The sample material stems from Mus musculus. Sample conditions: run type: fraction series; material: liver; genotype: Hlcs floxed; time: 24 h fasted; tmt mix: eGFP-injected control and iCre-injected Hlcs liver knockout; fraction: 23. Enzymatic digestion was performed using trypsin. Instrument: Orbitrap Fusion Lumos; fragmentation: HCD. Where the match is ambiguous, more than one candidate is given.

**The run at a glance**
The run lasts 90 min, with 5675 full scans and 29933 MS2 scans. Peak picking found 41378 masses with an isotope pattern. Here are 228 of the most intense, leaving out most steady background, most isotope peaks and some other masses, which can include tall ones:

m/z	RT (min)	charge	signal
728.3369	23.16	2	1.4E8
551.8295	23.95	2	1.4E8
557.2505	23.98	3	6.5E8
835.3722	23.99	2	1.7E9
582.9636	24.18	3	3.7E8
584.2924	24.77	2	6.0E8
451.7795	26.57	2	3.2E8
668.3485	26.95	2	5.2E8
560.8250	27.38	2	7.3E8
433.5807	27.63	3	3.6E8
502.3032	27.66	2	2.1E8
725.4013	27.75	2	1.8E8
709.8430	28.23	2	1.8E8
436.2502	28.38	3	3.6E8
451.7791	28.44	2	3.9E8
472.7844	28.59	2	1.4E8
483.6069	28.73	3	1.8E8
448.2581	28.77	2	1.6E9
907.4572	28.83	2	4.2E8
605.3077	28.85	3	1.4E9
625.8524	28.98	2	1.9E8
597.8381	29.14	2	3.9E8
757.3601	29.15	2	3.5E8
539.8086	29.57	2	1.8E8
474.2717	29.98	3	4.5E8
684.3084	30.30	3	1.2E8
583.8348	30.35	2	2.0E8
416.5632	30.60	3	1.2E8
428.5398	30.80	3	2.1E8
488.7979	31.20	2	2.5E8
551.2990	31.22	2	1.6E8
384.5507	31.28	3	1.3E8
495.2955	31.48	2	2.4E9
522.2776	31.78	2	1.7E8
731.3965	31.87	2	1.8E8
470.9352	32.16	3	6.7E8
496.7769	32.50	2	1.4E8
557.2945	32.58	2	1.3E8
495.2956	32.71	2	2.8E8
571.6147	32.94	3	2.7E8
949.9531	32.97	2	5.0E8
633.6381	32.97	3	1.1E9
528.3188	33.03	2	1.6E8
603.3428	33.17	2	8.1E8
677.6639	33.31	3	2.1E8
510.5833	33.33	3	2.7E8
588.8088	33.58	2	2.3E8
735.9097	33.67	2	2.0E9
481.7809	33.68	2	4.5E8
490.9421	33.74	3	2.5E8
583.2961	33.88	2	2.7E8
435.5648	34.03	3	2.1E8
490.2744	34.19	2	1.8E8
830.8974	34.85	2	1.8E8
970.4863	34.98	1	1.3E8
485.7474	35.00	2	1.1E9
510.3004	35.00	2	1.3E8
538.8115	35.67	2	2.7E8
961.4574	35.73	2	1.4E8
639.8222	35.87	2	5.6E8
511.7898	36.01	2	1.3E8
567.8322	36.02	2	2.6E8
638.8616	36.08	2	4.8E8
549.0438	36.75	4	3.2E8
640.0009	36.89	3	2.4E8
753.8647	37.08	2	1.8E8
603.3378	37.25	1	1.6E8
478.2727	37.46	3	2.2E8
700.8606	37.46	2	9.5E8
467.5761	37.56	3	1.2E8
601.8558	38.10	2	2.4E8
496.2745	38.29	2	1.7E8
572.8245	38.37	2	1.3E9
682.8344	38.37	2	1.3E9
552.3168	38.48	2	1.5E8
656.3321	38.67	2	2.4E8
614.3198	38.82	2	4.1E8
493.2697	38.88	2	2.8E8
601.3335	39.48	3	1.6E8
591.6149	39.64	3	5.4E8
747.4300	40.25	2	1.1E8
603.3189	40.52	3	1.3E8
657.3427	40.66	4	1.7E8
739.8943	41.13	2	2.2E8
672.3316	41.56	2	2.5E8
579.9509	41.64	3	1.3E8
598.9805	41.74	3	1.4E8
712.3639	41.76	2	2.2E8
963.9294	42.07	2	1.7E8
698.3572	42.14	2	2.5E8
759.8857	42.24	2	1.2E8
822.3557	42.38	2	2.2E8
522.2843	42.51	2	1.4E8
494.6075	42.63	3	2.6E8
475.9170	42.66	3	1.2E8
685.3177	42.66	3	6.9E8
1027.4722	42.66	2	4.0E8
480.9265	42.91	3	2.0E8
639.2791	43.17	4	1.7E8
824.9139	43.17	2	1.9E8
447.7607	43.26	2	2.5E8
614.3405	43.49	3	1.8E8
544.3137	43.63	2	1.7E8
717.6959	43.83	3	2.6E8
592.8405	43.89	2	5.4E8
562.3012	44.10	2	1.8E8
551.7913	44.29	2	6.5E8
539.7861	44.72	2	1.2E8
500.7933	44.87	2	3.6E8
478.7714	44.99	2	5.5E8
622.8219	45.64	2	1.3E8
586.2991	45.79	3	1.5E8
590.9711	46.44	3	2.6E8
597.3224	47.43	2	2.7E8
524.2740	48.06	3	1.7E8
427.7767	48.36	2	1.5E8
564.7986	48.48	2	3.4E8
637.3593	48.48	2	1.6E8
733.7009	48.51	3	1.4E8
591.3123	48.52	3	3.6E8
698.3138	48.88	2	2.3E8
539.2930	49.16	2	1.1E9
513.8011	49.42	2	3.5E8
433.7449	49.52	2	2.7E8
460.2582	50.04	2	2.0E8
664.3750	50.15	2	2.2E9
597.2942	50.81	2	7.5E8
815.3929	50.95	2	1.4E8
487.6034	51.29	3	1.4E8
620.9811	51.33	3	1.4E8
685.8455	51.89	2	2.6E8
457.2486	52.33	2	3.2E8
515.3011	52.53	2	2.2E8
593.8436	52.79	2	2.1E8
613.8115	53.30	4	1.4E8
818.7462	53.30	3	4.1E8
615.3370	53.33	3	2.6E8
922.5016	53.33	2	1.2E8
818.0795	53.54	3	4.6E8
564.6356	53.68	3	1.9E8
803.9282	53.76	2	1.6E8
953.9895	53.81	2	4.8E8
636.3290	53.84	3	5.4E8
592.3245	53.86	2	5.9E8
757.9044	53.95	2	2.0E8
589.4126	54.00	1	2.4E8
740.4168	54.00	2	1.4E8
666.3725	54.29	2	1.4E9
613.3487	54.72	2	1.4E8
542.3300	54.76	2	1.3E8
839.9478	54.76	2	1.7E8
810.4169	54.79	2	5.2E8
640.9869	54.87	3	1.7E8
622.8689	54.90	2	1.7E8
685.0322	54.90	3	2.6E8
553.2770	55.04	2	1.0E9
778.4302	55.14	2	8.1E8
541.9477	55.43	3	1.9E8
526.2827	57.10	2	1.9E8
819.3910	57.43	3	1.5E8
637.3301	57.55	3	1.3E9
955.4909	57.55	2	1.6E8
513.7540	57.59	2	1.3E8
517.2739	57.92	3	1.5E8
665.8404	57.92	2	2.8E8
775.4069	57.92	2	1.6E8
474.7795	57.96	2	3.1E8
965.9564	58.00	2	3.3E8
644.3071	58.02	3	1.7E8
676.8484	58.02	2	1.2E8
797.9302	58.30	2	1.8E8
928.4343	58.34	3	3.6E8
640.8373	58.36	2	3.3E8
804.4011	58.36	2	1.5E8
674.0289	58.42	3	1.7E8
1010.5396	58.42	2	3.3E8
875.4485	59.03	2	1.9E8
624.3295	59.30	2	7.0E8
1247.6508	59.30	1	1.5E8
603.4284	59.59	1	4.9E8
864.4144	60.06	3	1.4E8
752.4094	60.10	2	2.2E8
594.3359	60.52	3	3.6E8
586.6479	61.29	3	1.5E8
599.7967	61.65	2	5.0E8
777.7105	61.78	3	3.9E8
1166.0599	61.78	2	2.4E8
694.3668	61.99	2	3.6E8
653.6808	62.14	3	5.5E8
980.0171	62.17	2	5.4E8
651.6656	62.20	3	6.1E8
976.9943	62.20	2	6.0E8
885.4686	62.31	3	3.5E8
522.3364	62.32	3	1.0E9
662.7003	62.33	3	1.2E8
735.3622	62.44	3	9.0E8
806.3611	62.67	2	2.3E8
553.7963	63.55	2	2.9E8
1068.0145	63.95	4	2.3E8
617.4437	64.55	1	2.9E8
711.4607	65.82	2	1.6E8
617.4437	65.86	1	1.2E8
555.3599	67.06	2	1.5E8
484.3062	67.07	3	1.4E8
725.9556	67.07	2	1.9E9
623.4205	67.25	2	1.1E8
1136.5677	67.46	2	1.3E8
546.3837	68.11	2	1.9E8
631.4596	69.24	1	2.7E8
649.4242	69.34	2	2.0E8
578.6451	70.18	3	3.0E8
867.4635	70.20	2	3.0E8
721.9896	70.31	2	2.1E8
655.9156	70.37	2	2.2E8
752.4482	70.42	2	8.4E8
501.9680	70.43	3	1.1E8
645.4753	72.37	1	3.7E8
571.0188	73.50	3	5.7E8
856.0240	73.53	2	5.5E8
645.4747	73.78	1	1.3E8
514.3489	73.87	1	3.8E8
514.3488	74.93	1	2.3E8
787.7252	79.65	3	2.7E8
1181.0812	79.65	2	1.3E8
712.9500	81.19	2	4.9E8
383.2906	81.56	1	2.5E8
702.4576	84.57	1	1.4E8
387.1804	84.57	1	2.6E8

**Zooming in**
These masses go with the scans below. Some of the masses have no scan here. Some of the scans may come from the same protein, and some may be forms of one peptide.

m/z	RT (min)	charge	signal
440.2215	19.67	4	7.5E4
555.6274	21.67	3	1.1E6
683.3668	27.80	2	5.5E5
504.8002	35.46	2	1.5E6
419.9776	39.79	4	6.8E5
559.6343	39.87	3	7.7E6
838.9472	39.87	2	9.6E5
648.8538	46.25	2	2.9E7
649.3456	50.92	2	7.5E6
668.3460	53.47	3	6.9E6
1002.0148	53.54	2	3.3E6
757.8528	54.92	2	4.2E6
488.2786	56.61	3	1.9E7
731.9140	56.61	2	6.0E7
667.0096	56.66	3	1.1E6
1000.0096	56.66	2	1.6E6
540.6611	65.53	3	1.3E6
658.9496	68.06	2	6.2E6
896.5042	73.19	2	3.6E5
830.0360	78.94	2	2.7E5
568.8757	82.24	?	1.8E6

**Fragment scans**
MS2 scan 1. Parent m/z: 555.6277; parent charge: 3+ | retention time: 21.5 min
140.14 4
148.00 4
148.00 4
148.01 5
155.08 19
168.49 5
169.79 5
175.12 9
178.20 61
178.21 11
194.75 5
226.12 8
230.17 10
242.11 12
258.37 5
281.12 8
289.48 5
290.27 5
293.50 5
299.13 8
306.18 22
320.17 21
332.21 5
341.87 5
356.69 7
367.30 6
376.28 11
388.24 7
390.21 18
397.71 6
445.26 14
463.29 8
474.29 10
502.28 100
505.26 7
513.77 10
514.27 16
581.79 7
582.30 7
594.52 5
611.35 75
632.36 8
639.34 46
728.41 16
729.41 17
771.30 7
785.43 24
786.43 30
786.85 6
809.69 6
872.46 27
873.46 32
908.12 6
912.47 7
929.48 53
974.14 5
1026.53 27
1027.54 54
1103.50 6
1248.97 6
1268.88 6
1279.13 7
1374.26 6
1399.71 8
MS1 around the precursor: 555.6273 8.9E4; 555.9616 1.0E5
Fragment assignments: 175.12 (y1+ +R), 390.21 (y4+ +GTG), 728.41 (y7+ +PQL), 785.43 (y8+ +G), 872.46 (y9+ +S), 929.48 (y10+ +G), 1026.53 (y11+ +P), 513.77 (y11++), 582.30 (y12++ +H), 388.24 (b2+ +[TMT6plex]-SA), 445.26 (b3+ +G), 502.28 (b4+ +G), 639.34 (b5+ +H), 320.17 (b5++), 581.79 (b11++), 474.29 (a4+), 611.35 (a5+), 155.08 (int PG), 226.12 (int PQ), 242.11 (int PGS), 299.13 (int PGSG), 230.17 (intact tag)
Top hit: [TMT6plex]-SAGGHPGSGPQLGTGR
Conf.: 99%
Competing matches: -
Source protein: PDZ domain-containing protein GIPC1 (Gipc1, Q9Z0G0)

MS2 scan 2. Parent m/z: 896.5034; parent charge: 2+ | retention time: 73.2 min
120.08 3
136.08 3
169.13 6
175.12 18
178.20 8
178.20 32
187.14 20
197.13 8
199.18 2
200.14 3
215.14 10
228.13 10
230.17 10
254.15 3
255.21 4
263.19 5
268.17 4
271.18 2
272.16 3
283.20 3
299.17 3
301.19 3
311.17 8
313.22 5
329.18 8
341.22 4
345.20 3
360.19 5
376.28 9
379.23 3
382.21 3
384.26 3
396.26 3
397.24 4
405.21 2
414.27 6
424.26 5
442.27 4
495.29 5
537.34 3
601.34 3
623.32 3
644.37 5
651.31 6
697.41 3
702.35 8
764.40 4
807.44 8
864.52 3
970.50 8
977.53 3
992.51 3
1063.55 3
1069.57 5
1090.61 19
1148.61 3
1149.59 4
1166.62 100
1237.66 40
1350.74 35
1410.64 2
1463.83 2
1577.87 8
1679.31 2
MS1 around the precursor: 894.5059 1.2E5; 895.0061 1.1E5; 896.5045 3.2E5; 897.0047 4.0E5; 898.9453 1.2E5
Fragment assignments: 175.12 (y1+ +R), 644.37 (y6+), 807.44 (y7+ +Y), 970.50 (y8+ +Y), 1069.57 (y9+ +V), 1166.62 (y10+ +P), 1237.66 (y11+ +A), 1350.74 (y12+ +L), 1463.83 (y13+ +I), 1577.87 (y15+ +GG), 215.14 (b2+ +TL), 272.16 (b3+ +G), 329.18 (b4+ +G), 442.27 (b5+ +I), 1148.61 (y10-H2O+), 1149.59 (y10-NH3+), 197.13 (b2-H2O+), 254.15 (b3-H2O+), 311.17 (b4-H2O+), 424.26 (b5-H2O+), 537.34 (b6-H2O+), 187.14 (a2+), 301.19 (a4+), 414.27 (a5+), 228.13 (int LGG), 268.17 (int APV), 341.22 (int LGGI), 360.19 (int PVY), 405.21 (int YGAL), 651.31 (int PVYYGA), 136.08 (imm Y)
Top hit: TLGGILAPVYYGALIDR
Conf.: 99%
Competing matches: -
Source protein: Solute carrier organic anion transporter family member 1B2 (Slco1b2, Q9JJL3)

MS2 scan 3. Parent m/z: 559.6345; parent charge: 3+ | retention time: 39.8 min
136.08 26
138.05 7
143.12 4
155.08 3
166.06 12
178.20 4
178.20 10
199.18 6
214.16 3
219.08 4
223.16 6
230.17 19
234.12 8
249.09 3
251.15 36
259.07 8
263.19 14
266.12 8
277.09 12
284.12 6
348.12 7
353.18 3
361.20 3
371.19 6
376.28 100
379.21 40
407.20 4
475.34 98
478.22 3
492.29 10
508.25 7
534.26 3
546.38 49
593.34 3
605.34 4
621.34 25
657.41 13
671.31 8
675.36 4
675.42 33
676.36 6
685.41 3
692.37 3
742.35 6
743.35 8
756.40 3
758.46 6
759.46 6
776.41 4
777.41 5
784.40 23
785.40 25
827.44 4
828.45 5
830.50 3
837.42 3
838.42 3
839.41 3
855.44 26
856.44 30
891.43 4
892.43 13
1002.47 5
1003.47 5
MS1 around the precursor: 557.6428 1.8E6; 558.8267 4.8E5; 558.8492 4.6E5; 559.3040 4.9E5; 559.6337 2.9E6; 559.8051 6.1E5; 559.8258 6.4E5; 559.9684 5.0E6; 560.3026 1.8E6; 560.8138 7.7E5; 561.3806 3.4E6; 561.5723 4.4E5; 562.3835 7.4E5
Fragment assignments: 376.28 (y1+ +K[TMT6plex]), 475.34 (y2+ +V), 546.38 (y3+ +A), 675.42 (y4+ +E), 251.15 (b2+ +IH), 379.21 (b3+ +Q), 492.29 (b4+ +I), 621.34 (b5+ +E), 784.40 (b6+ +Y), 855.44 (b7+ +A), 1002.47 (b8+ +M[Oxidation]), 657.41 (y4-H2O+), 758.46 (y5-CH4SO+), 361.20 (b3-H2O+), 837.42 (b7-H2O+), 223.16 (a2+), 593.34 (a5+), 756.40 (a6+), 827.44 (a7+), 219.08 (int AM[Oxidation]), 249.09 (int M[Oxidation]E-CO), 259.07 (int M[Oxidation]E-H2O), 266.12 (int HQ), 277.09 (int M[Oxidation]E), 348.12 (int AM[Oxidation]E), 353.18 (int QIE-H2O), 371.19 (int QIE), 508.25 (int HQIE), 534.26 (int QIEY), 136.08 (imm Y), 230.17 (intact tag), 838.42 (b7-H2O+ 13C), 1003.47 (b8+ 13C)
Top hit: IHQIEYAM[Oxidation]EAVK[TMT6plex]
Conf.: 99%
Competing matches: -
Source protein: Proteasome subunit alpha type-1 (Psma1, Q9R1P4)

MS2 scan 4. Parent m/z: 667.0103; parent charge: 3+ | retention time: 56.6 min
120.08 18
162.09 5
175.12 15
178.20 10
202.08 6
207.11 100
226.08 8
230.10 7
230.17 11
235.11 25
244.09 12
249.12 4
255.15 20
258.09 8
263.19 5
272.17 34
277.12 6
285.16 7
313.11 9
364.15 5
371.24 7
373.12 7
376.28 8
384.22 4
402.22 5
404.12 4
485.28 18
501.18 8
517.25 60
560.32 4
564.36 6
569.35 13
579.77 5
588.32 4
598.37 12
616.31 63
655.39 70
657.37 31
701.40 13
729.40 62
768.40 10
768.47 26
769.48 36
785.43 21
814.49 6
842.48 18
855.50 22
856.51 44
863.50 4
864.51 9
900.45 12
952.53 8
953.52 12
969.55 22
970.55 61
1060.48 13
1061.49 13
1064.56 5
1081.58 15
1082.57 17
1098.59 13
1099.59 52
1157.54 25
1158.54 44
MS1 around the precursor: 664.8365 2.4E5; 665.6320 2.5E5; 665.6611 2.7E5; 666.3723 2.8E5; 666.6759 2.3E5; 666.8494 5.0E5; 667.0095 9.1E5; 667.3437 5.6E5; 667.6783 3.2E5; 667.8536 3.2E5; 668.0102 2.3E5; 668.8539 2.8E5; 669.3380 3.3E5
Fragment assignments: 175.12 (y1+ +R), 560.32 (y5+), 657.37 (y6+ +P), 785.43 (y7+ +Q), 900.45 (y8+ +D), 1060.48 (y9+ +C[Carbamidomethyl]), 1157.54 (y10+ +P), 402.22 (b2+ +[TMT6plex]-GD), 517.25 (b3+ +D), 616.31 (b4+ +V), 729.40 (b5+ +L), 842.48 (b6+ +L), 768.40 (y7-NH3+), 588.32 (a4+), 701.40 (a5+), 814.49 (a6+), 373.12 (int PC[Carbamidomethyl]D), 404.12 (int C[Carbamidomethyl]DQ), 501.18 (int PC[Carbamidomethyl]DQ), 230.17 (intact tag), 1061.49 (y9+ 13C)
Top hit: [TMT6plex]-GDDVLLPC[Carbamidomethyl]DQPSNLAR
Conf.: 99%
Competing matches: -
Source protein: Semaphorin-4G (Sema4g, Q9WUH7)

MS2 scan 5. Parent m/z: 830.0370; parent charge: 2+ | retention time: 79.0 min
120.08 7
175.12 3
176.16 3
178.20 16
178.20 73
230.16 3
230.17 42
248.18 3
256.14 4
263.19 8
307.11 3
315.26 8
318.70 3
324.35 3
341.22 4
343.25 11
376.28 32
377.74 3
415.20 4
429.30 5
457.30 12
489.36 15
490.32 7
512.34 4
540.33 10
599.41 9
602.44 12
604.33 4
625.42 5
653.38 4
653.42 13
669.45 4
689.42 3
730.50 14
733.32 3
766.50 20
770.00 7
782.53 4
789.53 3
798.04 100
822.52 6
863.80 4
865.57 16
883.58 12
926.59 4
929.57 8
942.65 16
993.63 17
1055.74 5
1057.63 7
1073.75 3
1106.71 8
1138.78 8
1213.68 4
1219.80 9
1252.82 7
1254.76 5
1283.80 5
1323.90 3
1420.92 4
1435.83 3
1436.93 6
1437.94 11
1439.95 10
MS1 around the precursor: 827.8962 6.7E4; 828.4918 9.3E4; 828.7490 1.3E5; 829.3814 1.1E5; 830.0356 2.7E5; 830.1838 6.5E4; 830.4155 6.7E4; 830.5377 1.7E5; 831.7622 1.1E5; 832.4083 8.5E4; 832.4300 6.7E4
Fragment assignments: 376.28 (y1+ +K[TMT6plex]), 489.36 (y2+ +L), 602.44 (y3+ +I), 730.50 (y4+ +Q), 942.65 (y6+ +LV), 1055.74 (y7+ +I), 343.25 (b1+ +[TMT6plex]-L), 457.30 (b2+ +N), 604.33 (b3+ +M[Oxidation]), 929.57 (b6+ +ILV), 1057.63 (b7+ +Q), 1283.80 (b9+ +IL), 1138.78 (y8-CH4SO+), 1252.82 (y9-CH4SO+), 540.33 (b3-CH4SO+), 653.42 (b4-CH4SO+), 766.50 (b5-CH4SO+), 865.57 (b6-CH4SO+), 993.63 (b7-CH4SO+), 1106.71 (b8-CH4SO+), 1219.80 (b9-CH4SO+), 315.26 (a1+), 429.30 (a2+), 798.04 (prec-CH4SO++), 341.22 (int LVQ), 230.17 (intact tag)
Top hit: [TMT6plex]-LNM[Oxidation]ILVQILK[TMT6plex]
Conf.: 99%
Competing matches: -
Source protein: Exportin-1 (Xpo1, Q6P5F9)

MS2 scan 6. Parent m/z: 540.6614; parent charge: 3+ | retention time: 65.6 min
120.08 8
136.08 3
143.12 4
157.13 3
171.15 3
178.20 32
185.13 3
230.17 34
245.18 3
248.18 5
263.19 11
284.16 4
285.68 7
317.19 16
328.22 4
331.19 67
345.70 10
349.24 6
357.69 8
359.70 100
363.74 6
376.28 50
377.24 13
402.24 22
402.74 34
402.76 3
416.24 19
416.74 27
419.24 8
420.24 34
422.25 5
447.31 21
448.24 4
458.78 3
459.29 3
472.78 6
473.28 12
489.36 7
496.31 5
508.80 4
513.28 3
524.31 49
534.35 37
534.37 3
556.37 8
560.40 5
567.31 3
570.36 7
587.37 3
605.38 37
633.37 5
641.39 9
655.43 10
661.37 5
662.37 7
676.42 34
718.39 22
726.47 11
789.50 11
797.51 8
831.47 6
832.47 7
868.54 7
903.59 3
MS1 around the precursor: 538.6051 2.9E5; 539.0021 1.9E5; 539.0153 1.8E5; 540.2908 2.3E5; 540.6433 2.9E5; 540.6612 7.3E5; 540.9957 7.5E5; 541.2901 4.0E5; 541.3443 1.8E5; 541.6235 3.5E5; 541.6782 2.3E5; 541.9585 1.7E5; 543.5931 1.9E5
Fragment assignments: 376.28 (y1+ +K[TMT6plex]), 447.31 (y2+ +A), 534.35 (y3+ +S), 605.38 (y4+ +A), 676.42 (y5+ +A), 789.50 (y6+ +L), 377.24 (b1+ +[TMT6plex]-F), 524.31 (b2+ +F), 661.37 (b3+ +H), 331.19 (b3++), 718.39 (b4+ +G), 359.70 (b4++), 831.47 (b5+ +L), 416.24 (b5++), 472.78 (b6++ +L), 587.37 (y4-H2O+), 349.24 (a1+), 496.31 (a2+), 633.37 (a3+), 157.13 (int LA-CO), 185.13 (int LA), 120.08 (imm F), 230.17 (intact tag)
Top hit: [TMT6plex]-FFHGLLAASAK[TMT6plex]
Conf.: 99%
Competing matches: -
Source protein: Histamine N-methyltransferase (Hnmt, Q91VF2)

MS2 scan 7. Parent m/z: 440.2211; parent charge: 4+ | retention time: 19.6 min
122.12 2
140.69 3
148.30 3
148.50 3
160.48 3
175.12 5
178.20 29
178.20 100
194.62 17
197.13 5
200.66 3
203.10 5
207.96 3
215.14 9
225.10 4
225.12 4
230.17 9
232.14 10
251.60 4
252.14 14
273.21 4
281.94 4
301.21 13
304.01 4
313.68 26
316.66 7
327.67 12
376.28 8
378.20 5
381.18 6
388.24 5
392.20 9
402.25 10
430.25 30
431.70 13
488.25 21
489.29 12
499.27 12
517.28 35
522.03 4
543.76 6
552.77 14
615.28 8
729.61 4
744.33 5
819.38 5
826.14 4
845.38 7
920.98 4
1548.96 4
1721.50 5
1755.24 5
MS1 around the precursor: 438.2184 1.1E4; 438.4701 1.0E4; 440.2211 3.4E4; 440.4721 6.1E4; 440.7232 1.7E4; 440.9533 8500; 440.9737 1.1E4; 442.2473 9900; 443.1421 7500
Fragment assignments: 175.12 (y1+ +R), 232.14 (y2+ +G), 388.24 (y3+ +R), 194.62 (y3++), 252.14 (y4++ +D), 316.66 (y5++ +E), 381.18 (y6++ +E), 431.70 (y7++ +T), 488.25 (y8++ +L), 552.77 (y9++ +E), 301.21 (b1+ +[TMT6plex]-A), 430.25 (b2+ +E), 517.28 (b3+ +S), 327.67 (b4++ +H), 392.20 (b5++ +E), 615.28 (y5-NH3+), 744.33 (y6-NH3+), 845.38 (y7-NH3+), 543.76 (y9-H2O++), 499.27 (b3-H2O+), 273.21 (a1+), 402.25 (a2+), 489.29 (a3+), 197.13 (int LT-H2O), 215.14 (int LT), 225.10 (int SH), 230.17 (intact tag)
Top hit: [TMT6plex]-AESHELTEEDRGR
Conf.: 99%
Competing matches: -
Source protein: Nesprin-2 (Syne2, Q6ZWQ0)

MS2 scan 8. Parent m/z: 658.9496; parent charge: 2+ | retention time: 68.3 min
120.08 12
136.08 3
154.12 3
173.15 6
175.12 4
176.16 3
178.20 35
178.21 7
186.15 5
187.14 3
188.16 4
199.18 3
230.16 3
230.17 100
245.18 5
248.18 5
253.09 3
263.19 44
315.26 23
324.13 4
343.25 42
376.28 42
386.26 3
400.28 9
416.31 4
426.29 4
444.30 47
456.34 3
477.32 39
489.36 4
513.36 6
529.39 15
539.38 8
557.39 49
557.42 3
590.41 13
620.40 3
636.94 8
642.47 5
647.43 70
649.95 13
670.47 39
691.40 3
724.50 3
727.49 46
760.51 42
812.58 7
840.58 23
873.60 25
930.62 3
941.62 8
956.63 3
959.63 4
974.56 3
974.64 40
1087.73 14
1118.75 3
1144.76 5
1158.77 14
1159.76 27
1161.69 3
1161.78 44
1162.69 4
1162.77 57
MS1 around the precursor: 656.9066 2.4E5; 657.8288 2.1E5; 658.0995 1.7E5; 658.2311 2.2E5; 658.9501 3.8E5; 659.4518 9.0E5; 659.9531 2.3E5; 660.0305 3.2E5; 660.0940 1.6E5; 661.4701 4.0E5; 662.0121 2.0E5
Fragment assignments: 376.28 (y1+ +K[TMT6plex]), 477.32 (y2+ +T), 590.41 (y3+ +I), 647.43 (y4+ +G), 760.51 (y5+ +L), 873.60 (y6+ +L), 974.64 (y7+ +T), 343.25 (b1+ +[TMT6plex]-L), 444.30 (b2+ +T), 557.39 (b3+ +L), 670.47 (b4+ +L), 727.49 (b5+ +G), 840.58 (b6+ +I), 941.62 (b7+ +T), 956.63 (y7-H2O+), 426.29 (b2-H2O+), 539.38 (b3-H2O+), 315.26 (a1+), 416.31 (a2+), 529.39 (a3+), 642.47 (a4+), 812.58 (a6+), 649.95 (prec-H2O++), 230.17 (intact tag)
Top hit: [TMT6plex]-LTLLGITK[TMT6plex]
Conf.: 99%
Competing matches: -
Source protein: Solute carrier organic anion transporter family member 1B2 (Slco1b2, Q9JJL3)

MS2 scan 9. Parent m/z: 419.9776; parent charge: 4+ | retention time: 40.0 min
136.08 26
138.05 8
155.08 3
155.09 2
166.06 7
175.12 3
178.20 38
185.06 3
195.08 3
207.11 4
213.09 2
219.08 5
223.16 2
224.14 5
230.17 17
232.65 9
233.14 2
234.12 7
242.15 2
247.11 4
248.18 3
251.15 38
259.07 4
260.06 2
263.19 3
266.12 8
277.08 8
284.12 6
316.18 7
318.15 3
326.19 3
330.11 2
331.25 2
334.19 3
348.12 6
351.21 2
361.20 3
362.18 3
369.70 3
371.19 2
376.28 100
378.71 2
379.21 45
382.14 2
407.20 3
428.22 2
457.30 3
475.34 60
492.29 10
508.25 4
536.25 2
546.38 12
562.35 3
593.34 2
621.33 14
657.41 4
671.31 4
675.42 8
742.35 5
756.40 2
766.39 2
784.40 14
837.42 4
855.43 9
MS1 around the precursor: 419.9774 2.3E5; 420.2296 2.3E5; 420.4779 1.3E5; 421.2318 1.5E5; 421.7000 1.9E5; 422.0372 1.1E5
Same neutral mass as scan 3, in a different charge state and at about the same time. The peaks in common include that scan's b4+, b5+, b6+, b7+, y1+, y2+, y3+ and y4+.
Fragment assignments: 376.28 (y1+ +K[TMT6plex]), 475.34 (y2+ +V), 546.38 (y3+ +A), 675.42 (y4+ +E), 251.15 (b2+ +IH), 379.21 (b3+ +Q), 492.29 (b4+ +I), 621.33 (b5+ +E), 784.40 (b6+ +Y), 855.43 (b7+ +A), 428.22 (b7++), 657.41 (y4-H2O+), 233.14 (b2-H2O+), 361.20 (b3-H2O+), 362.18 (b3-NH3+), 766.39 (b6-H2O+), 837.42 (b7-H2O+), 223.16 (a2+), 351.21 (a3+), 593.34 (a5+), 756.40 (a6+), 219.08 (int AM[Oxidation]), 242.15 (int QI), 259.07 (int M[Oxidation]E-H2O), 266.12 (int HQ), 277.08 (int M[Oxidation]E), 330.11 (int AM[Oxidation]E-H2O), 348.12 (int AM[Oxidation]E), 371.19 (int QIE), 382.14 (int YAM[Oxidation]), 508.25 (int HQIE), 136.08 (imm Y), 230.17 (intact tag)
Top hit: IHQIEYAM[Oxidation]EAVK[TMT6plex]
Conf.: 99%
Competing matches: -
Source protein: Proteasome subunit alpha type-1 (Psma1, Q9R1P4)

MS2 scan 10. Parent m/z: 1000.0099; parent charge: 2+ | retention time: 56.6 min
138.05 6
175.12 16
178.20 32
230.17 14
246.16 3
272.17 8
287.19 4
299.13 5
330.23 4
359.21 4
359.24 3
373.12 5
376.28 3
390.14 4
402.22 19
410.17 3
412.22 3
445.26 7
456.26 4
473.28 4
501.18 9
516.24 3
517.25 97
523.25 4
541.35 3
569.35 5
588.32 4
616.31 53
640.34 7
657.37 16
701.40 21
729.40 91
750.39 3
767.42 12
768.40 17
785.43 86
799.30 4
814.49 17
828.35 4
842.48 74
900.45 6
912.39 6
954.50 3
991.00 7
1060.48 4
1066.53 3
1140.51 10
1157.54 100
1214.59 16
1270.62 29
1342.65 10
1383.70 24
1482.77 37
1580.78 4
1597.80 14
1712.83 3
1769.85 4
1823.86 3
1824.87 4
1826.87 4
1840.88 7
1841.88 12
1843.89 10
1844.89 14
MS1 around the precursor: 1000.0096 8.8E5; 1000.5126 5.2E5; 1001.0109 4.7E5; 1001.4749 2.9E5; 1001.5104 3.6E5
The same neutral mass as scan 4, in a different charge state and at about the same time. The peaks in common include scan 4's b5+, b6+, y1+, y6+, y7+, y8+, y9+ and y10+.
Fragment assignments: 175.12 (y1+ +R), 246.16 (y2+ +A), 359.24 (y3+ +L), 473.28 (y4+ +N), 657.37 (y6+ +PS), 785.43 (y7+ +Q), 900.45 (y8+ +D), 1060.48 (y9+ +C[Carbamidomethyl]), 1157.54 (y10+ +P), 1270.62 (y11+ +L), 1383.70 (y12+ +L), 1482.77 (y13+ +V), 1597.80 (y14+ +D), 1712.83 (y15+ +D), 287.19 (b1+ +[TMT6plex]-G), 402.22 (b2+ +D), 517.25 (b3+ +D), 616.31 (b4+ +V), 729.40 (b5+ +L), 842.48 (b6+ +L), 1214.59 (b9+ +PC[Carbamidomethyl]D), 1342.65 (b10+ +Q), 456.26 (y4-NH3+), 640.34 (y6-NH3+), 767.42 (y7-H2O+), 768.40 (y7-NH3+), 1140.51 (y10-NH3+), 1580.78 (y14-NH3+), 588.32 (a4+), 701.40 (a5+), 814.49 (a6+), 991.00 (prec-H2O++), 299.13 (int PSN), 373.12 (int PC[Carbamidomethyl]D), 412.22 (int PSNL), 501.18 (int PC[Carbamidomethyl]DQ), 230.17 (intact tag)
Top hit: [TMT6plex]-GDDVLLPC[Carbamidomethyl]DQPSNLAR
Conf.: 99%
Competing matches: -
Source protein: Semaphorin-4G (Sema4g, Q9WUH7)

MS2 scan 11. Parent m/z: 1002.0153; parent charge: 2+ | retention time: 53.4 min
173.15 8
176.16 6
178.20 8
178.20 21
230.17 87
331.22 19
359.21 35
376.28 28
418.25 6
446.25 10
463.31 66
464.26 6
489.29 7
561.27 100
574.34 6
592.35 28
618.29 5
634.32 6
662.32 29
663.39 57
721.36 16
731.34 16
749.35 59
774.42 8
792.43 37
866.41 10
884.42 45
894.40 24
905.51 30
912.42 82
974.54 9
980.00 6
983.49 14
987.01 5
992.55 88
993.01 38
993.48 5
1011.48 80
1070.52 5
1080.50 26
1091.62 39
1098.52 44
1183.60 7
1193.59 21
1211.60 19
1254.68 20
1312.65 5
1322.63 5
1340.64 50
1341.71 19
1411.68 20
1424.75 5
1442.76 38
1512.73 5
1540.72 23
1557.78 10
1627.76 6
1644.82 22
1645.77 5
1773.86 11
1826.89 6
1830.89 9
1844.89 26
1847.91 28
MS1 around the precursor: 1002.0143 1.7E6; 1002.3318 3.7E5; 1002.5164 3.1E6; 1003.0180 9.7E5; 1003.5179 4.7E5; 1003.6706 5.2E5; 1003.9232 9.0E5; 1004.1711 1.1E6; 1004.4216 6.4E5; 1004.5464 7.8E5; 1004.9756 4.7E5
Fragment assignments: 376.28 (y1+ +K[TMT6plex]), 463.31 (y2+ +S), 592.35 (y3+ +E), 663.39 (y4+ +A), 792.43 (y5+ +E), 905.51 (y6+ +L), 992.55 (y7+ +S), 1091.62 (y8+ +V), 1254.68 (y9+ +Y), 1341.71 (y10+ +S), 1442.76 (y11+ +T), 1557.78 (y12+ +D), 1644.82 (y13+ +S), 359.21 (b1+ +[TMT6plex]-E), 446.25 (b2+ +S), 561.27 (b3+ +D), 662.32 (b4+ +T), 749.35 (b5+ +S), 912.42 (b6+ +Y), 1011.48 (b7+ +V), 1098.52 (b8+ +S), 1211.60 (b9+ +L), 1340.64 (b10+ +E), 1411.68 (b11+ +A), 1540.72 (b12+ +E), 1627.76 (b13+ +S), 574.34 (y3-H2O+), 774.42 (y5-H2O+), 974.54 (y7-H2O+), 1424.75 (y11-H2O+), 731.34 (b5-H2O+), 894.40 (b6-H2O+), 993.48 (b7-H2O+), 1080.50 (b8-H2O+), 1193.59 (b9-H2O+), 1322.63 (b10-H2O+), 331.22 (a1+), 418.25 (a2+), 634.32 (a4+), 721.36 (a5+), 884.42 (a6+), 983.49 (a7+), 1070.52 (a8+), 1183.60 (a9+), 1312.65 (a10+), 1512.73 (a12+), 993.01 (prec-H2O++), 230.17 (intact tag)
Top hit: [TMT6plex]-ESDTSYVSLEAESK[TMT6plex]
Conf.: 99%
Competing matches: -
Source protein: C-reactive protein (Crp, P14847)

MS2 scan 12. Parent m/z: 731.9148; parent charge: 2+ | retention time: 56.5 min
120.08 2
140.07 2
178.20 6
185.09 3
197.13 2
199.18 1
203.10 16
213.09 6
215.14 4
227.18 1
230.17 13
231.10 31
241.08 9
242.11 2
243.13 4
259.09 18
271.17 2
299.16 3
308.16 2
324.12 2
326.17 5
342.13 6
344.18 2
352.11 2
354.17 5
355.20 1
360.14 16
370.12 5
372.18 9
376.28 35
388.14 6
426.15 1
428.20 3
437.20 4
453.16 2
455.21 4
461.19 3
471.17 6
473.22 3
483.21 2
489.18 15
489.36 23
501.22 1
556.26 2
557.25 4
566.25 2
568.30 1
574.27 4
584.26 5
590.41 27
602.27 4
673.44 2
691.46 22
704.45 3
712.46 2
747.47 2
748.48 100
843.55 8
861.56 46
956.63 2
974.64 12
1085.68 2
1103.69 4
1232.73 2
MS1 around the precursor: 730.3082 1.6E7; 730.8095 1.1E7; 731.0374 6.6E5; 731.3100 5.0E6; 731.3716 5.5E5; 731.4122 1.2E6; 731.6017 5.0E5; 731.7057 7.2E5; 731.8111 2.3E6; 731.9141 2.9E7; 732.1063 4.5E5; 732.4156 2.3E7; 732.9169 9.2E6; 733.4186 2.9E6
Fragment assignments: 376.28 (y1+ +K[TMT6plex]), 489.36 (y2+ +L), 590.41 (y3+ +T), 691.46 (y4+ +T), 748.48 (y5+ +G), 861.56 (y6+ +L), 974.64 (y7+ +L), 1103.69 (y8+ +E), 1232.73 (y9+ +E), 231.10 (b2+ +TE), 360.14 (b3+ +E), 489.18 (b4+ +E), 602.27 (b5+ +L), 673.44 (y4-H2O+), 843.55 (y6-H2O+), 956.63 (y7-H2O+), 1085.68 (y8-H2O+), 213.09 (b2-H2O+), 342.13 (b3-H2O+), 471.17 (b4-H2O+), 584.26 (b5-H2O+), 203.10 (a2+), 461.19 (a4+), 574.27 (a5+), 197.13 (int TL-H2O), 199.18 (int LL-CO), 215.14 (int TL), 227.18 (int LL), 241.08 (int EE-H2O), 243.13 (int EL), 259.09 (int EE), 354.17 (int EEL-H2O), 370.12 (int EEE-H2O), 372.18 (int EEL), 388.14 (int EEE), 501.22 (int EEEL), 230.17 (intact tag)
Top hit: TEEELLGTTLK[TMT6plex]
Conf.: 99%
Competing matches: -
Source protein: Carboxylesterase 1E (Ces1e, Q64176)

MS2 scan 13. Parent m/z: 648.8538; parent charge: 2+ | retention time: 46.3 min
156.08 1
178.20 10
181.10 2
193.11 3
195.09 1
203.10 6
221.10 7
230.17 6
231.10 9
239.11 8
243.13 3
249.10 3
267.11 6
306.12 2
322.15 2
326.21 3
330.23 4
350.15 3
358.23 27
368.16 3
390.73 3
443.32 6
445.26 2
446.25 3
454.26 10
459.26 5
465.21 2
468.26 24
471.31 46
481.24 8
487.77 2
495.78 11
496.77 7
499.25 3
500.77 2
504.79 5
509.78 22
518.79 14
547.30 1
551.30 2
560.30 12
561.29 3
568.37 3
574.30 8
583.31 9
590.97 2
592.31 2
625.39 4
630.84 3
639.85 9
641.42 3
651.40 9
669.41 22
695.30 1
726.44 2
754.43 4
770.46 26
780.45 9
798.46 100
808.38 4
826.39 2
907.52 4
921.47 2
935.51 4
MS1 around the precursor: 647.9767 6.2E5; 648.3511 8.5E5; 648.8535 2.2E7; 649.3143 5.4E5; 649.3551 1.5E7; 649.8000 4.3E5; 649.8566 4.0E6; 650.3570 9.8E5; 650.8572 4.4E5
Fragment assignments: 499.25 (y4+), 826.39 (y7+ +PTE), 358.23 (b1+ +[TMT6plex]-Q), 471.31 (b2+ +L), 568.37 (b3+ +P), 669.41 (b4+ +T), 798.46 (b5+ +E), 935.51 (b6+ +H), 468.26 (b6++), 518.79 (b7++ +T), 583.31 (b8++ +E), 243.13 (y2-H2O+), 481.24 (y4-H2O+), 808.38 (y7-H2O+), 921.47 (y8-H2O+), 651.40 (b4-H2O+), 780.45 (b5-H2O+), 459.26 (b6-H2O++), 509.78 (b7-H2O++), 574.30 (b8-H2O++), 330.23 (a1+), 443.32 (a2+), 641.42 (a4+), 770.46 (a5+), 907.52 (a6+), 639.85 (prec-H2O++), 203.10 (int TE-CO), 221.10 (int HT-H2O), 231.10 (int TE), 239.11 (int HT), 249.10 (int EH-H2O), 267.11 (int EH), 350.15 (int TEH-H2O), 368.16 (int TEH), 465.21 (int PTEH), 695.30 (int PTEHTE), 230.17 (intact tag)
Top hit: [TMT6plex]-QLPTEHTEL
Conf.: 99%
Competing matches: -
Source protein: Carboxylesterase 1E (Ces1e, Q64176)

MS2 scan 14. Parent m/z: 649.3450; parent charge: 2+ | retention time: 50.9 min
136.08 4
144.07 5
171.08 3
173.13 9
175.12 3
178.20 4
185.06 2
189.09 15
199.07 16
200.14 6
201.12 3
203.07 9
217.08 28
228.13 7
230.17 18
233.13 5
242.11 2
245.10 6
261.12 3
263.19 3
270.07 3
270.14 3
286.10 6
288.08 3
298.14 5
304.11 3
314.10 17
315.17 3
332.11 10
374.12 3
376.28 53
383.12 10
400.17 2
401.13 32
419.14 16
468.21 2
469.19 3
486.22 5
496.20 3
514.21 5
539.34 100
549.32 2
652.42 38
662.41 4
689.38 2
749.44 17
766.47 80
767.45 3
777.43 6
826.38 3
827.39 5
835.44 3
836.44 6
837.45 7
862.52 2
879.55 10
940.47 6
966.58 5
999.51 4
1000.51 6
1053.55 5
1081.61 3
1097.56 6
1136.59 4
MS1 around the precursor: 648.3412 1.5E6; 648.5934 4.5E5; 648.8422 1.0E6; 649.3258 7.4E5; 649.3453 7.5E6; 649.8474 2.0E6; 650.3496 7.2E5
Fragment assignments: 376.28 (y1+ +K[TMT6plex]), 539.34 (y2+ +Y), 652.42 (y3+ +L), 766.47 (y4+ +N), 879.55 (y5+ +I), 966.58 (y6+ +S), 1081.61 (y7+ +D), 217.08 (b2+ +DT), 332.11 (b3+ +D), 419.14 (b4+ +S), 749.44 (y4-NH3+), 862.52 (y5-NH3+), 199.07 (b2-H2O+), 314.10 (b3-H2O+), 401.13 (b4-H2O+), 514.21 (b5-H2O+), 189.09 (a2+), 304.11 (a3+), 173.13 (int SI-CO), 185.06 (int DS-H2O), 200.14 (int IN-CO), 201.12 (int SI), 203.07 (int DS), 228.13 (int IN), 315.17 (int SIN), 136.08 (imm Y), 230.17 (intact tag)
Top hit: DTDSINLYK[TMT6plex]
Conf.: 99%
Competing matches: -
Source protein: Exportin-1 (Xpo1, Q6P5F9)

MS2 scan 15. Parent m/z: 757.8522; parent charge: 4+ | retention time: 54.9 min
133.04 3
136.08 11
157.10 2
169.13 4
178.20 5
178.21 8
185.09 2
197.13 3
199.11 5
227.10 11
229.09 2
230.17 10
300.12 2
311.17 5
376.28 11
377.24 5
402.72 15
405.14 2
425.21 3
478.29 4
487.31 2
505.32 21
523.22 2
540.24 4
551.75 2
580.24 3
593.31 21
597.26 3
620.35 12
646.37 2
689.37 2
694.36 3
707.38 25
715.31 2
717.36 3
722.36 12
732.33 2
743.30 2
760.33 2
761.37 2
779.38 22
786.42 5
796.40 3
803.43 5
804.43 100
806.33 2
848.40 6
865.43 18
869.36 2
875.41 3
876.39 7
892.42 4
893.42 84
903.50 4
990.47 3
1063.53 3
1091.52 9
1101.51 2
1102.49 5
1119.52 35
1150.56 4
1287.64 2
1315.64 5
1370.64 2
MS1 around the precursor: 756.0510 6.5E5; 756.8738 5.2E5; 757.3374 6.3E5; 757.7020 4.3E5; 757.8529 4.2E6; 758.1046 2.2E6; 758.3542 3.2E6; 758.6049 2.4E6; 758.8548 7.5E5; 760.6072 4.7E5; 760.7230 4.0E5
Fragment assignments: 376.28 (y1+ +K[TMT6plex]), 505.32 (y2+ +E), 620.35 (y3+ +D), 707.38 (y4+ +S), 804.43 (y5+ +P), 402.72 (y5++), 903.50 (y6+ +V), 1063.53 (y7+ +C[Carbamidomethyl]), 1150.56 (y8+ +S), 1370.64 (y10+ +GY), 377.24 (b1+ +[TMT6plex]-F), 478.29 (b2+ +T), 593.31 (b3+ +D), 722.36 (b4+ +E), 779.38 (b5+ +G), 893.42 (b6+ +N), 990.47 (b7+ +P), 1119.52 (b8+ +E), 1315.64 (b10+ +PV), 487.31 (y2-H2O+), 689.37 (y4-H2O+), 786.42 (y5-H2O+), 761.37 (b5-H2O+), 875.41 (b6-H2O+), 876.39 (b6-NH3+), 1101.51 (b8-H2O+), 1102.49 (b8-NH3+), 694.36 (a4+), 865.43 (a6+), 1091.52 (a8+), 1287.64 (a10+), 157.10 (int PS-CO), 169.13 (int PV-CO), 185.09 (int PS), 197.13 (int PV), 199.11 (int PE-CO), 227.10 (int PE), 229.09 (int NN), 300.12 (int PSD), 311.17 (int PVN), 425.21 (int PVNN), 540.24 (int PVNNN[Deamidated]), 597.26 (int PVNNN[Deamidated]G), 133.04 (imm C(cam)), 136.08 (imm Y), 230.17 (intact tag)
Top hit: [TMT6plex]-FTDEGNPEPVNNN[Deamidated]GYSC[Carbamidomethyl]VPSDEK[TMT6plex]
Conf.: 70%
Competing matches: [TMT6plex]-FTDEGNPEPVNN[Deamidated]NGYSC[Carbamidomethyl]VPSDEK[TMT6plex], probability 10%; [TMT6plex]-FTDEGNPEPVN[Deamidated]NNGYSC[Carbamidomethyl]VPSDEK[TMT6plex], probability 10%
Source protein: Solute carrier organic anion transporter family member 1B2 (Slco1b2, Q9JJL3)

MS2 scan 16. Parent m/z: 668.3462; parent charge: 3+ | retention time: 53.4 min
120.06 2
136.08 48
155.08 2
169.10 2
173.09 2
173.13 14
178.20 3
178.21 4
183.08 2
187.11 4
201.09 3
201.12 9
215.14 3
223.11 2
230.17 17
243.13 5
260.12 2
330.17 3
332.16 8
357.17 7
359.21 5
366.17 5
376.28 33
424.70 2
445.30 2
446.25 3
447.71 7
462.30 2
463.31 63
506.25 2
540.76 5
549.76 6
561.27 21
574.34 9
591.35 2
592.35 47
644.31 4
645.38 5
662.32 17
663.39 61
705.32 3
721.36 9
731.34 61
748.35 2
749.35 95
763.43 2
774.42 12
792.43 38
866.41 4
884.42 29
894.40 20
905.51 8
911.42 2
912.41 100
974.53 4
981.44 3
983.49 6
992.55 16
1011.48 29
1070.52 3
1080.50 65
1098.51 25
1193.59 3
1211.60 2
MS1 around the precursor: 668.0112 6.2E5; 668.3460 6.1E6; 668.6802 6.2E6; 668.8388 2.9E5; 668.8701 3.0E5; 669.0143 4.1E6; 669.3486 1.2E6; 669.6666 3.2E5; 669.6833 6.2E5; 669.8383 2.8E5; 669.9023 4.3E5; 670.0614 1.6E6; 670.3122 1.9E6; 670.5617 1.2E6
Same neutral mass as scan 11, at another charge and at about the same time. Shared peaks include scan 11's b9+, y1+, y2+, y3+, y4+, y5+, y6+ and y7+.
Fragment assignments: 376.28 (y1+ +K[TMT6plex]), 463.31 (y2+ +S), 592.35 (y3+ +E), 663.39 (y4+ +A), 792.43 (y5+ +E), 905.51 (y6+ +L), 992.55 (y7+ +S), 359.21 (b1+ +[TMT6plex]-E), 446.25 (b2+ +S), 561.27 (b3+ +D), 662.32 (b4+ +T), 749.35 (b5+ +S), 912.41 (b6+ +Y), 1011.48 (b7+ +V), 1098.51 (b8+ +S), 1211.60 (b9+ +L), 445.30 (y2-H2O+), 574.34 (y3-H2O+), 645.38 (y4-H2O+), 774.42 (y5-H2O+), 974.53 (y7-H2O+), 644.31 (b4-H2O+), 731.34 (b5-H2O+), 894.40 (b6-H2O+), 1080.50 (b8-H2O+), 1193.59 (b9-H2O+), 721.36 (a5+), 884.42 (a6+), 983.49 (a7+), 1070.52 (a8+), 169.10 (int VS-H2O), 173.09 (int EA-CO), 173.13 (int SL-CO), 183.08 (int EA-H2O), 187.11 (int VS), 201.09 (int EA), 201.12 (int SL), 215.14 (int LE-CO), 243.13 (int LE), 330.17 (int SLE), 136.08 (imm Y), 230.17 (intact tag)
Top hit: [TMT6plex]-ESDTSYVSLEAESK[TMT6plex]
Conf.: 99%
Competing matches: -
Source protein: C-reactive protein (Crp, P14847)

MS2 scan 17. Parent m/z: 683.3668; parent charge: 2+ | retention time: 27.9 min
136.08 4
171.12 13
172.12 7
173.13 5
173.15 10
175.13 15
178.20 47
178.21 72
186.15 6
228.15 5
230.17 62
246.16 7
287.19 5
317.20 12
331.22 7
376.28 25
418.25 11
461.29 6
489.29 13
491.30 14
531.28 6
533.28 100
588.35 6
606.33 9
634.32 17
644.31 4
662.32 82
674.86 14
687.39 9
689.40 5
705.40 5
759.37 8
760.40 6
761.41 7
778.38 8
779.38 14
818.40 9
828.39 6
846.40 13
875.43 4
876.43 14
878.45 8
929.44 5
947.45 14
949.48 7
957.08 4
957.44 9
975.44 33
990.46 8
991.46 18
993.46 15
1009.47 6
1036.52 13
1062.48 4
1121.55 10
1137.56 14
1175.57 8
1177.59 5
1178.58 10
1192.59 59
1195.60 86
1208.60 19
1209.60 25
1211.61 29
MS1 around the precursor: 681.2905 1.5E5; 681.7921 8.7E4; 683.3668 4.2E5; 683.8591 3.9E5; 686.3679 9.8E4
Fragment assignments: 376.28 (y1+ +K[TMT6plex]), 491.30 (y2+ +D), 606.33 (y3+ +D), 778.38 (y5+ +GD), 331.22 (b1+ +[TMT6plex]-T), 418.25 (b2+ +S), 489.29 (b3+ +A), 588.35 (b4+ +V), 760.40 (b6+ +GD), 875.43 (b7+ +D), 990.46 (b8+ +D), 461.29 (a3+), 674.86 (prec-NH3++), 230.17 (intact tag)
Top hit: [TMT6plex]-TSAVGDDDK[TMT6plex]
Conf.: 90%
Competing matches: -
Source protein: Semaphorin-4G (Sema4g, Q9WUH7)

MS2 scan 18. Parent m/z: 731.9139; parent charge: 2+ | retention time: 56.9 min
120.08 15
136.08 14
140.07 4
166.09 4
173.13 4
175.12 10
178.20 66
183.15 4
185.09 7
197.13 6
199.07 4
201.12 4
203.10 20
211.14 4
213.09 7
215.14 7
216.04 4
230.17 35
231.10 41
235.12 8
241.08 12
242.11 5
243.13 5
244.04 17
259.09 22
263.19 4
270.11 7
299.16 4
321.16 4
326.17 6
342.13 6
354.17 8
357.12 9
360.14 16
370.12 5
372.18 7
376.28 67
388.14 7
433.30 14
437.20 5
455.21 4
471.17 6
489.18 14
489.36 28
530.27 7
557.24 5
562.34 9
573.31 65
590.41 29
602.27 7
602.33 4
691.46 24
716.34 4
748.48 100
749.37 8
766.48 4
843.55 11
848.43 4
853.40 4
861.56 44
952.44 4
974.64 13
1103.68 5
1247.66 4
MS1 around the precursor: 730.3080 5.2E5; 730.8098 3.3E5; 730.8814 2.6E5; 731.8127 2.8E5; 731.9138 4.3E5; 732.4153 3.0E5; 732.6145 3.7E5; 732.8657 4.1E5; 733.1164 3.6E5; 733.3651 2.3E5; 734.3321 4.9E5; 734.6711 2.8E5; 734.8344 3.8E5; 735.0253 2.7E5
The same precursor as scan 12 and at about the same time. Shared peaks include that scan's y1+, y2+, y3+, y4+, y5+, y6+, y7+ and y8+.
Fragment assignments: 376.28 (y1+ +K[TMT6plex]), 489.36 (y2+ +L), 590.41 (y3+ +T), 691.46 (y4+ +T), 748.48 (y5+ +G), 861.56 (y6+ +L), 974.64 (y7+ +L), 1103.68 (y8+ +E), 231.10 (b2+ +TE), 360.14 (b3+ +E), 489.18 (b4+ +E), 602.27 (b5+ +L), 843.55 (y6-H2O+), 213.09 (b2-H2O+), 342.13 (b3-H2O+), 471.17 (b4-H2O+), 203.10 (a2+), 197.13 (int TL-H2O), 215.14 (int TL), 241.08 (int EE-H2O), 243.13 (int EL), 259.09 (int EE), 354.17 (int EEL-H2O), 370.12 (int EEE-H2O), 372.18 (int EEL), 388.14 (int EEE), 230.17 (intact tag)
Top hit: TEEELLGTTLK[TMT6plex]
Conf.: 99%
Competing matches: -
Source protein: Carboxylesterase 1E (Ces1e, Q64176)

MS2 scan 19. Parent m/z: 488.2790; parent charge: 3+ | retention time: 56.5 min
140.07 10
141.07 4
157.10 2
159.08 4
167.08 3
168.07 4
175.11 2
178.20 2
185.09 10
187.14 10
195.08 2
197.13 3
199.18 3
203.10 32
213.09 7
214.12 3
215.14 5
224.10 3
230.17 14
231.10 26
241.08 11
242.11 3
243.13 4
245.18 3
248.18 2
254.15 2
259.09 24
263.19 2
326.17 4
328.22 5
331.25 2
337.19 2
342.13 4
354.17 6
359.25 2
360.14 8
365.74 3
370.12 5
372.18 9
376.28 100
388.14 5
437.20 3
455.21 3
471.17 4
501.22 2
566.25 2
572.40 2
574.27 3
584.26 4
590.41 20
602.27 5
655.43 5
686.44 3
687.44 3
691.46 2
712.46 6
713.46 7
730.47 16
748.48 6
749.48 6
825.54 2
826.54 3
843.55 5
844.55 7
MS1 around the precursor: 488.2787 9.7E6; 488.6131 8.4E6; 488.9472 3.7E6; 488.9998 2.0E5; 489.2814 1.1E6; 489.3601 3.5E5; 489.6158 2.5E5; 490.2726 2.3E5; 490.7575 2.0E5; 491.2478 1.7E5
Same neutral mass as scan 12, at another charge and at about the same time. The peaks in common include that scan's b2+, b3+, b5+, y1+, y3+, y4+ and y5+.
Fragment assignments: 376.28 (y1+ +K[TMT6plex]), 245.18 (y2++ +L), 590.41 (y3+ +T), 691.46 (y4+ +T), 748.48 (y5+ +G), 231.10 (b2+ +TE), 360.14 (b3+ +E), 602.27 (b5+ +EL), 359.25 (y1-NH3+), 572.40 (y3-H2O+), 730.47 (y5-H2O+), 365.74 (y5-H2O++), 843.55 (y6-H2O+), 213.09 (b2-H2O+), 342.13 (b3-H2O+), 471.17 (b4-H2O+), 584.26 (b5-H2O+), 203.10 (a2+), 574.27 (a5+), 141.07 (int GT-H2O), 159.08 (int GT), 187.14 (int TL-CO), 197.13 (int TL-H2O), 215.14 (int TL), 241.08 (int EE-H2O), 243.13 (int EL), 259.09 (int EE), 354.17 (int EEL-H2O), 370.12 (int EEE-H2O), 372.18 (int EEL), 388.14 (int EEE), 501.22 (int EEEL), 230.17 (intact tag)
Top hit: TEEELLGTTLK[TMT6plex]
Conf.: 99%
Competing matches: -
Source protein: Carboxylesterase 1E (Ces1e, Q64176)

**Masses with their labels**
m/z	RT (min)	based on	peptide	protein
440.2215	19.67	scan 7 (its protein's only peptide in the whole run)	[TMT6plex]-AESHELTEEDRGR	Syne2 (rests on one peptide)
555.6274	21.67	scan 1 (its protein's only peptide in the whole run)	[TMT6plex]-SAGGHPGSGPQLGTGR	Gipc1 (rests on one peptide)
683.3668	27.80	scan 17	[TMT6plex]-TSAVGDDDK[TMT6plex]	Sema4g
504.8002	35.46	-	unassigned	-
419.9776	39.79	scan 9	IHQIEYAM[Oxidation]EAVK[TMT6plex]	Psma1
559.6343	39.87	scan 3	IHQIEYAM[Oxidation]EAVK[TMT6plex]	Psma1
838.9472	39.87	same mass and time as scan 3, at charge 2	IHQIEYAM[Oxidation]EAVK[TMT6plex]	Psma1
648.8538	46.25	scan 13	[TMT6plex]-QLPTEHTEL	Ces1e
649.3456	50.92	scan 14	DTDSINLYK[TMT6plex]	Xpo1
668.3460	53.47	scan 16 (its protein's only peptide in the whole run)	[TMT6plex]-ESDTSYVSLEAESK[TMT6plex]	Crp (rests on one peptide)
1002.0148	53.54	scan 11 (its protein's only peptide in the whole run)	[TMT6plex]-ESDTSYVSLEAESK[TMT6plex]	Crp (rests on one peptide)
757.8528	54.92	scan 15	[TMT6plex]-FTDEGNPEPVNNN[Deamidated]GYSC[Carbamidomethyl]VPSDEK[TMT6plex] (uncertain)	Slco1b2
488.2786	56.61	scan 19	TEEELLGTTLK[TMT6plex]	Ces1e
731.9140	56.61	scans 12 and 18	TEEELLGTTLK[TMT6plex]	Ces1e
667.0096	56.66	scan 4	[TMT6plex]-GDDVLLPC[Carbamidomethyl]DQPSNLAR	Sema4g
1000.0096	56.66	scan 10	[TMT6plex]-GDDVLLPC[Carbamidomethyl]DQPSNLAR	Sema4g
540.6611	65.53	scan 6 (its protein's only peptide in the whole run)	[TMT6plex]-FFHGLLAASAK[TMT6plex]	Hnmt (rests on one peptide)
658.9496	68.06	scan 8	[TMT6plex]-LTLLGITK[TMT6plex]	Slco1b2
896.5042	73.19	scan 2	TLGGILAPVYYGALIDR	Slco1b2
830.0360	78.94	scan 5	[TMT6plex]-LNM[Oxidation]ILVQILK[TMT6plex]	Xpo1
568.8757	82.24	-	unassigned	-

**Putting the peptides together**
- Scans 2, 8 and 15: 3 peptides of Solute carrier organic anion transporter family member 1B2 (Slco1b2, Q9JJL3). These scans cover residues 397-404, 577-593 and 661-683 of its 689 residues.
- Scans 4, 10 and 17: 2 peptides of Semaphorin-4G (Sema4g, Q9WUH7). These scans cover residues 229-237 and 575-590 of its 837 residues.
- Scans 5 and 14: 2 peptides of Exportin-1 (Xpo1, Q6P5F9). These scans cover residues 130-139 and 447-455 of its 1071 residues.
- Scans 12, 13, 18 and 19: 2 peptides of Carboxylesterase 1E (Ces1e, Q64176). These scans cover residues 290-300 and 554-562 of its 562 residues.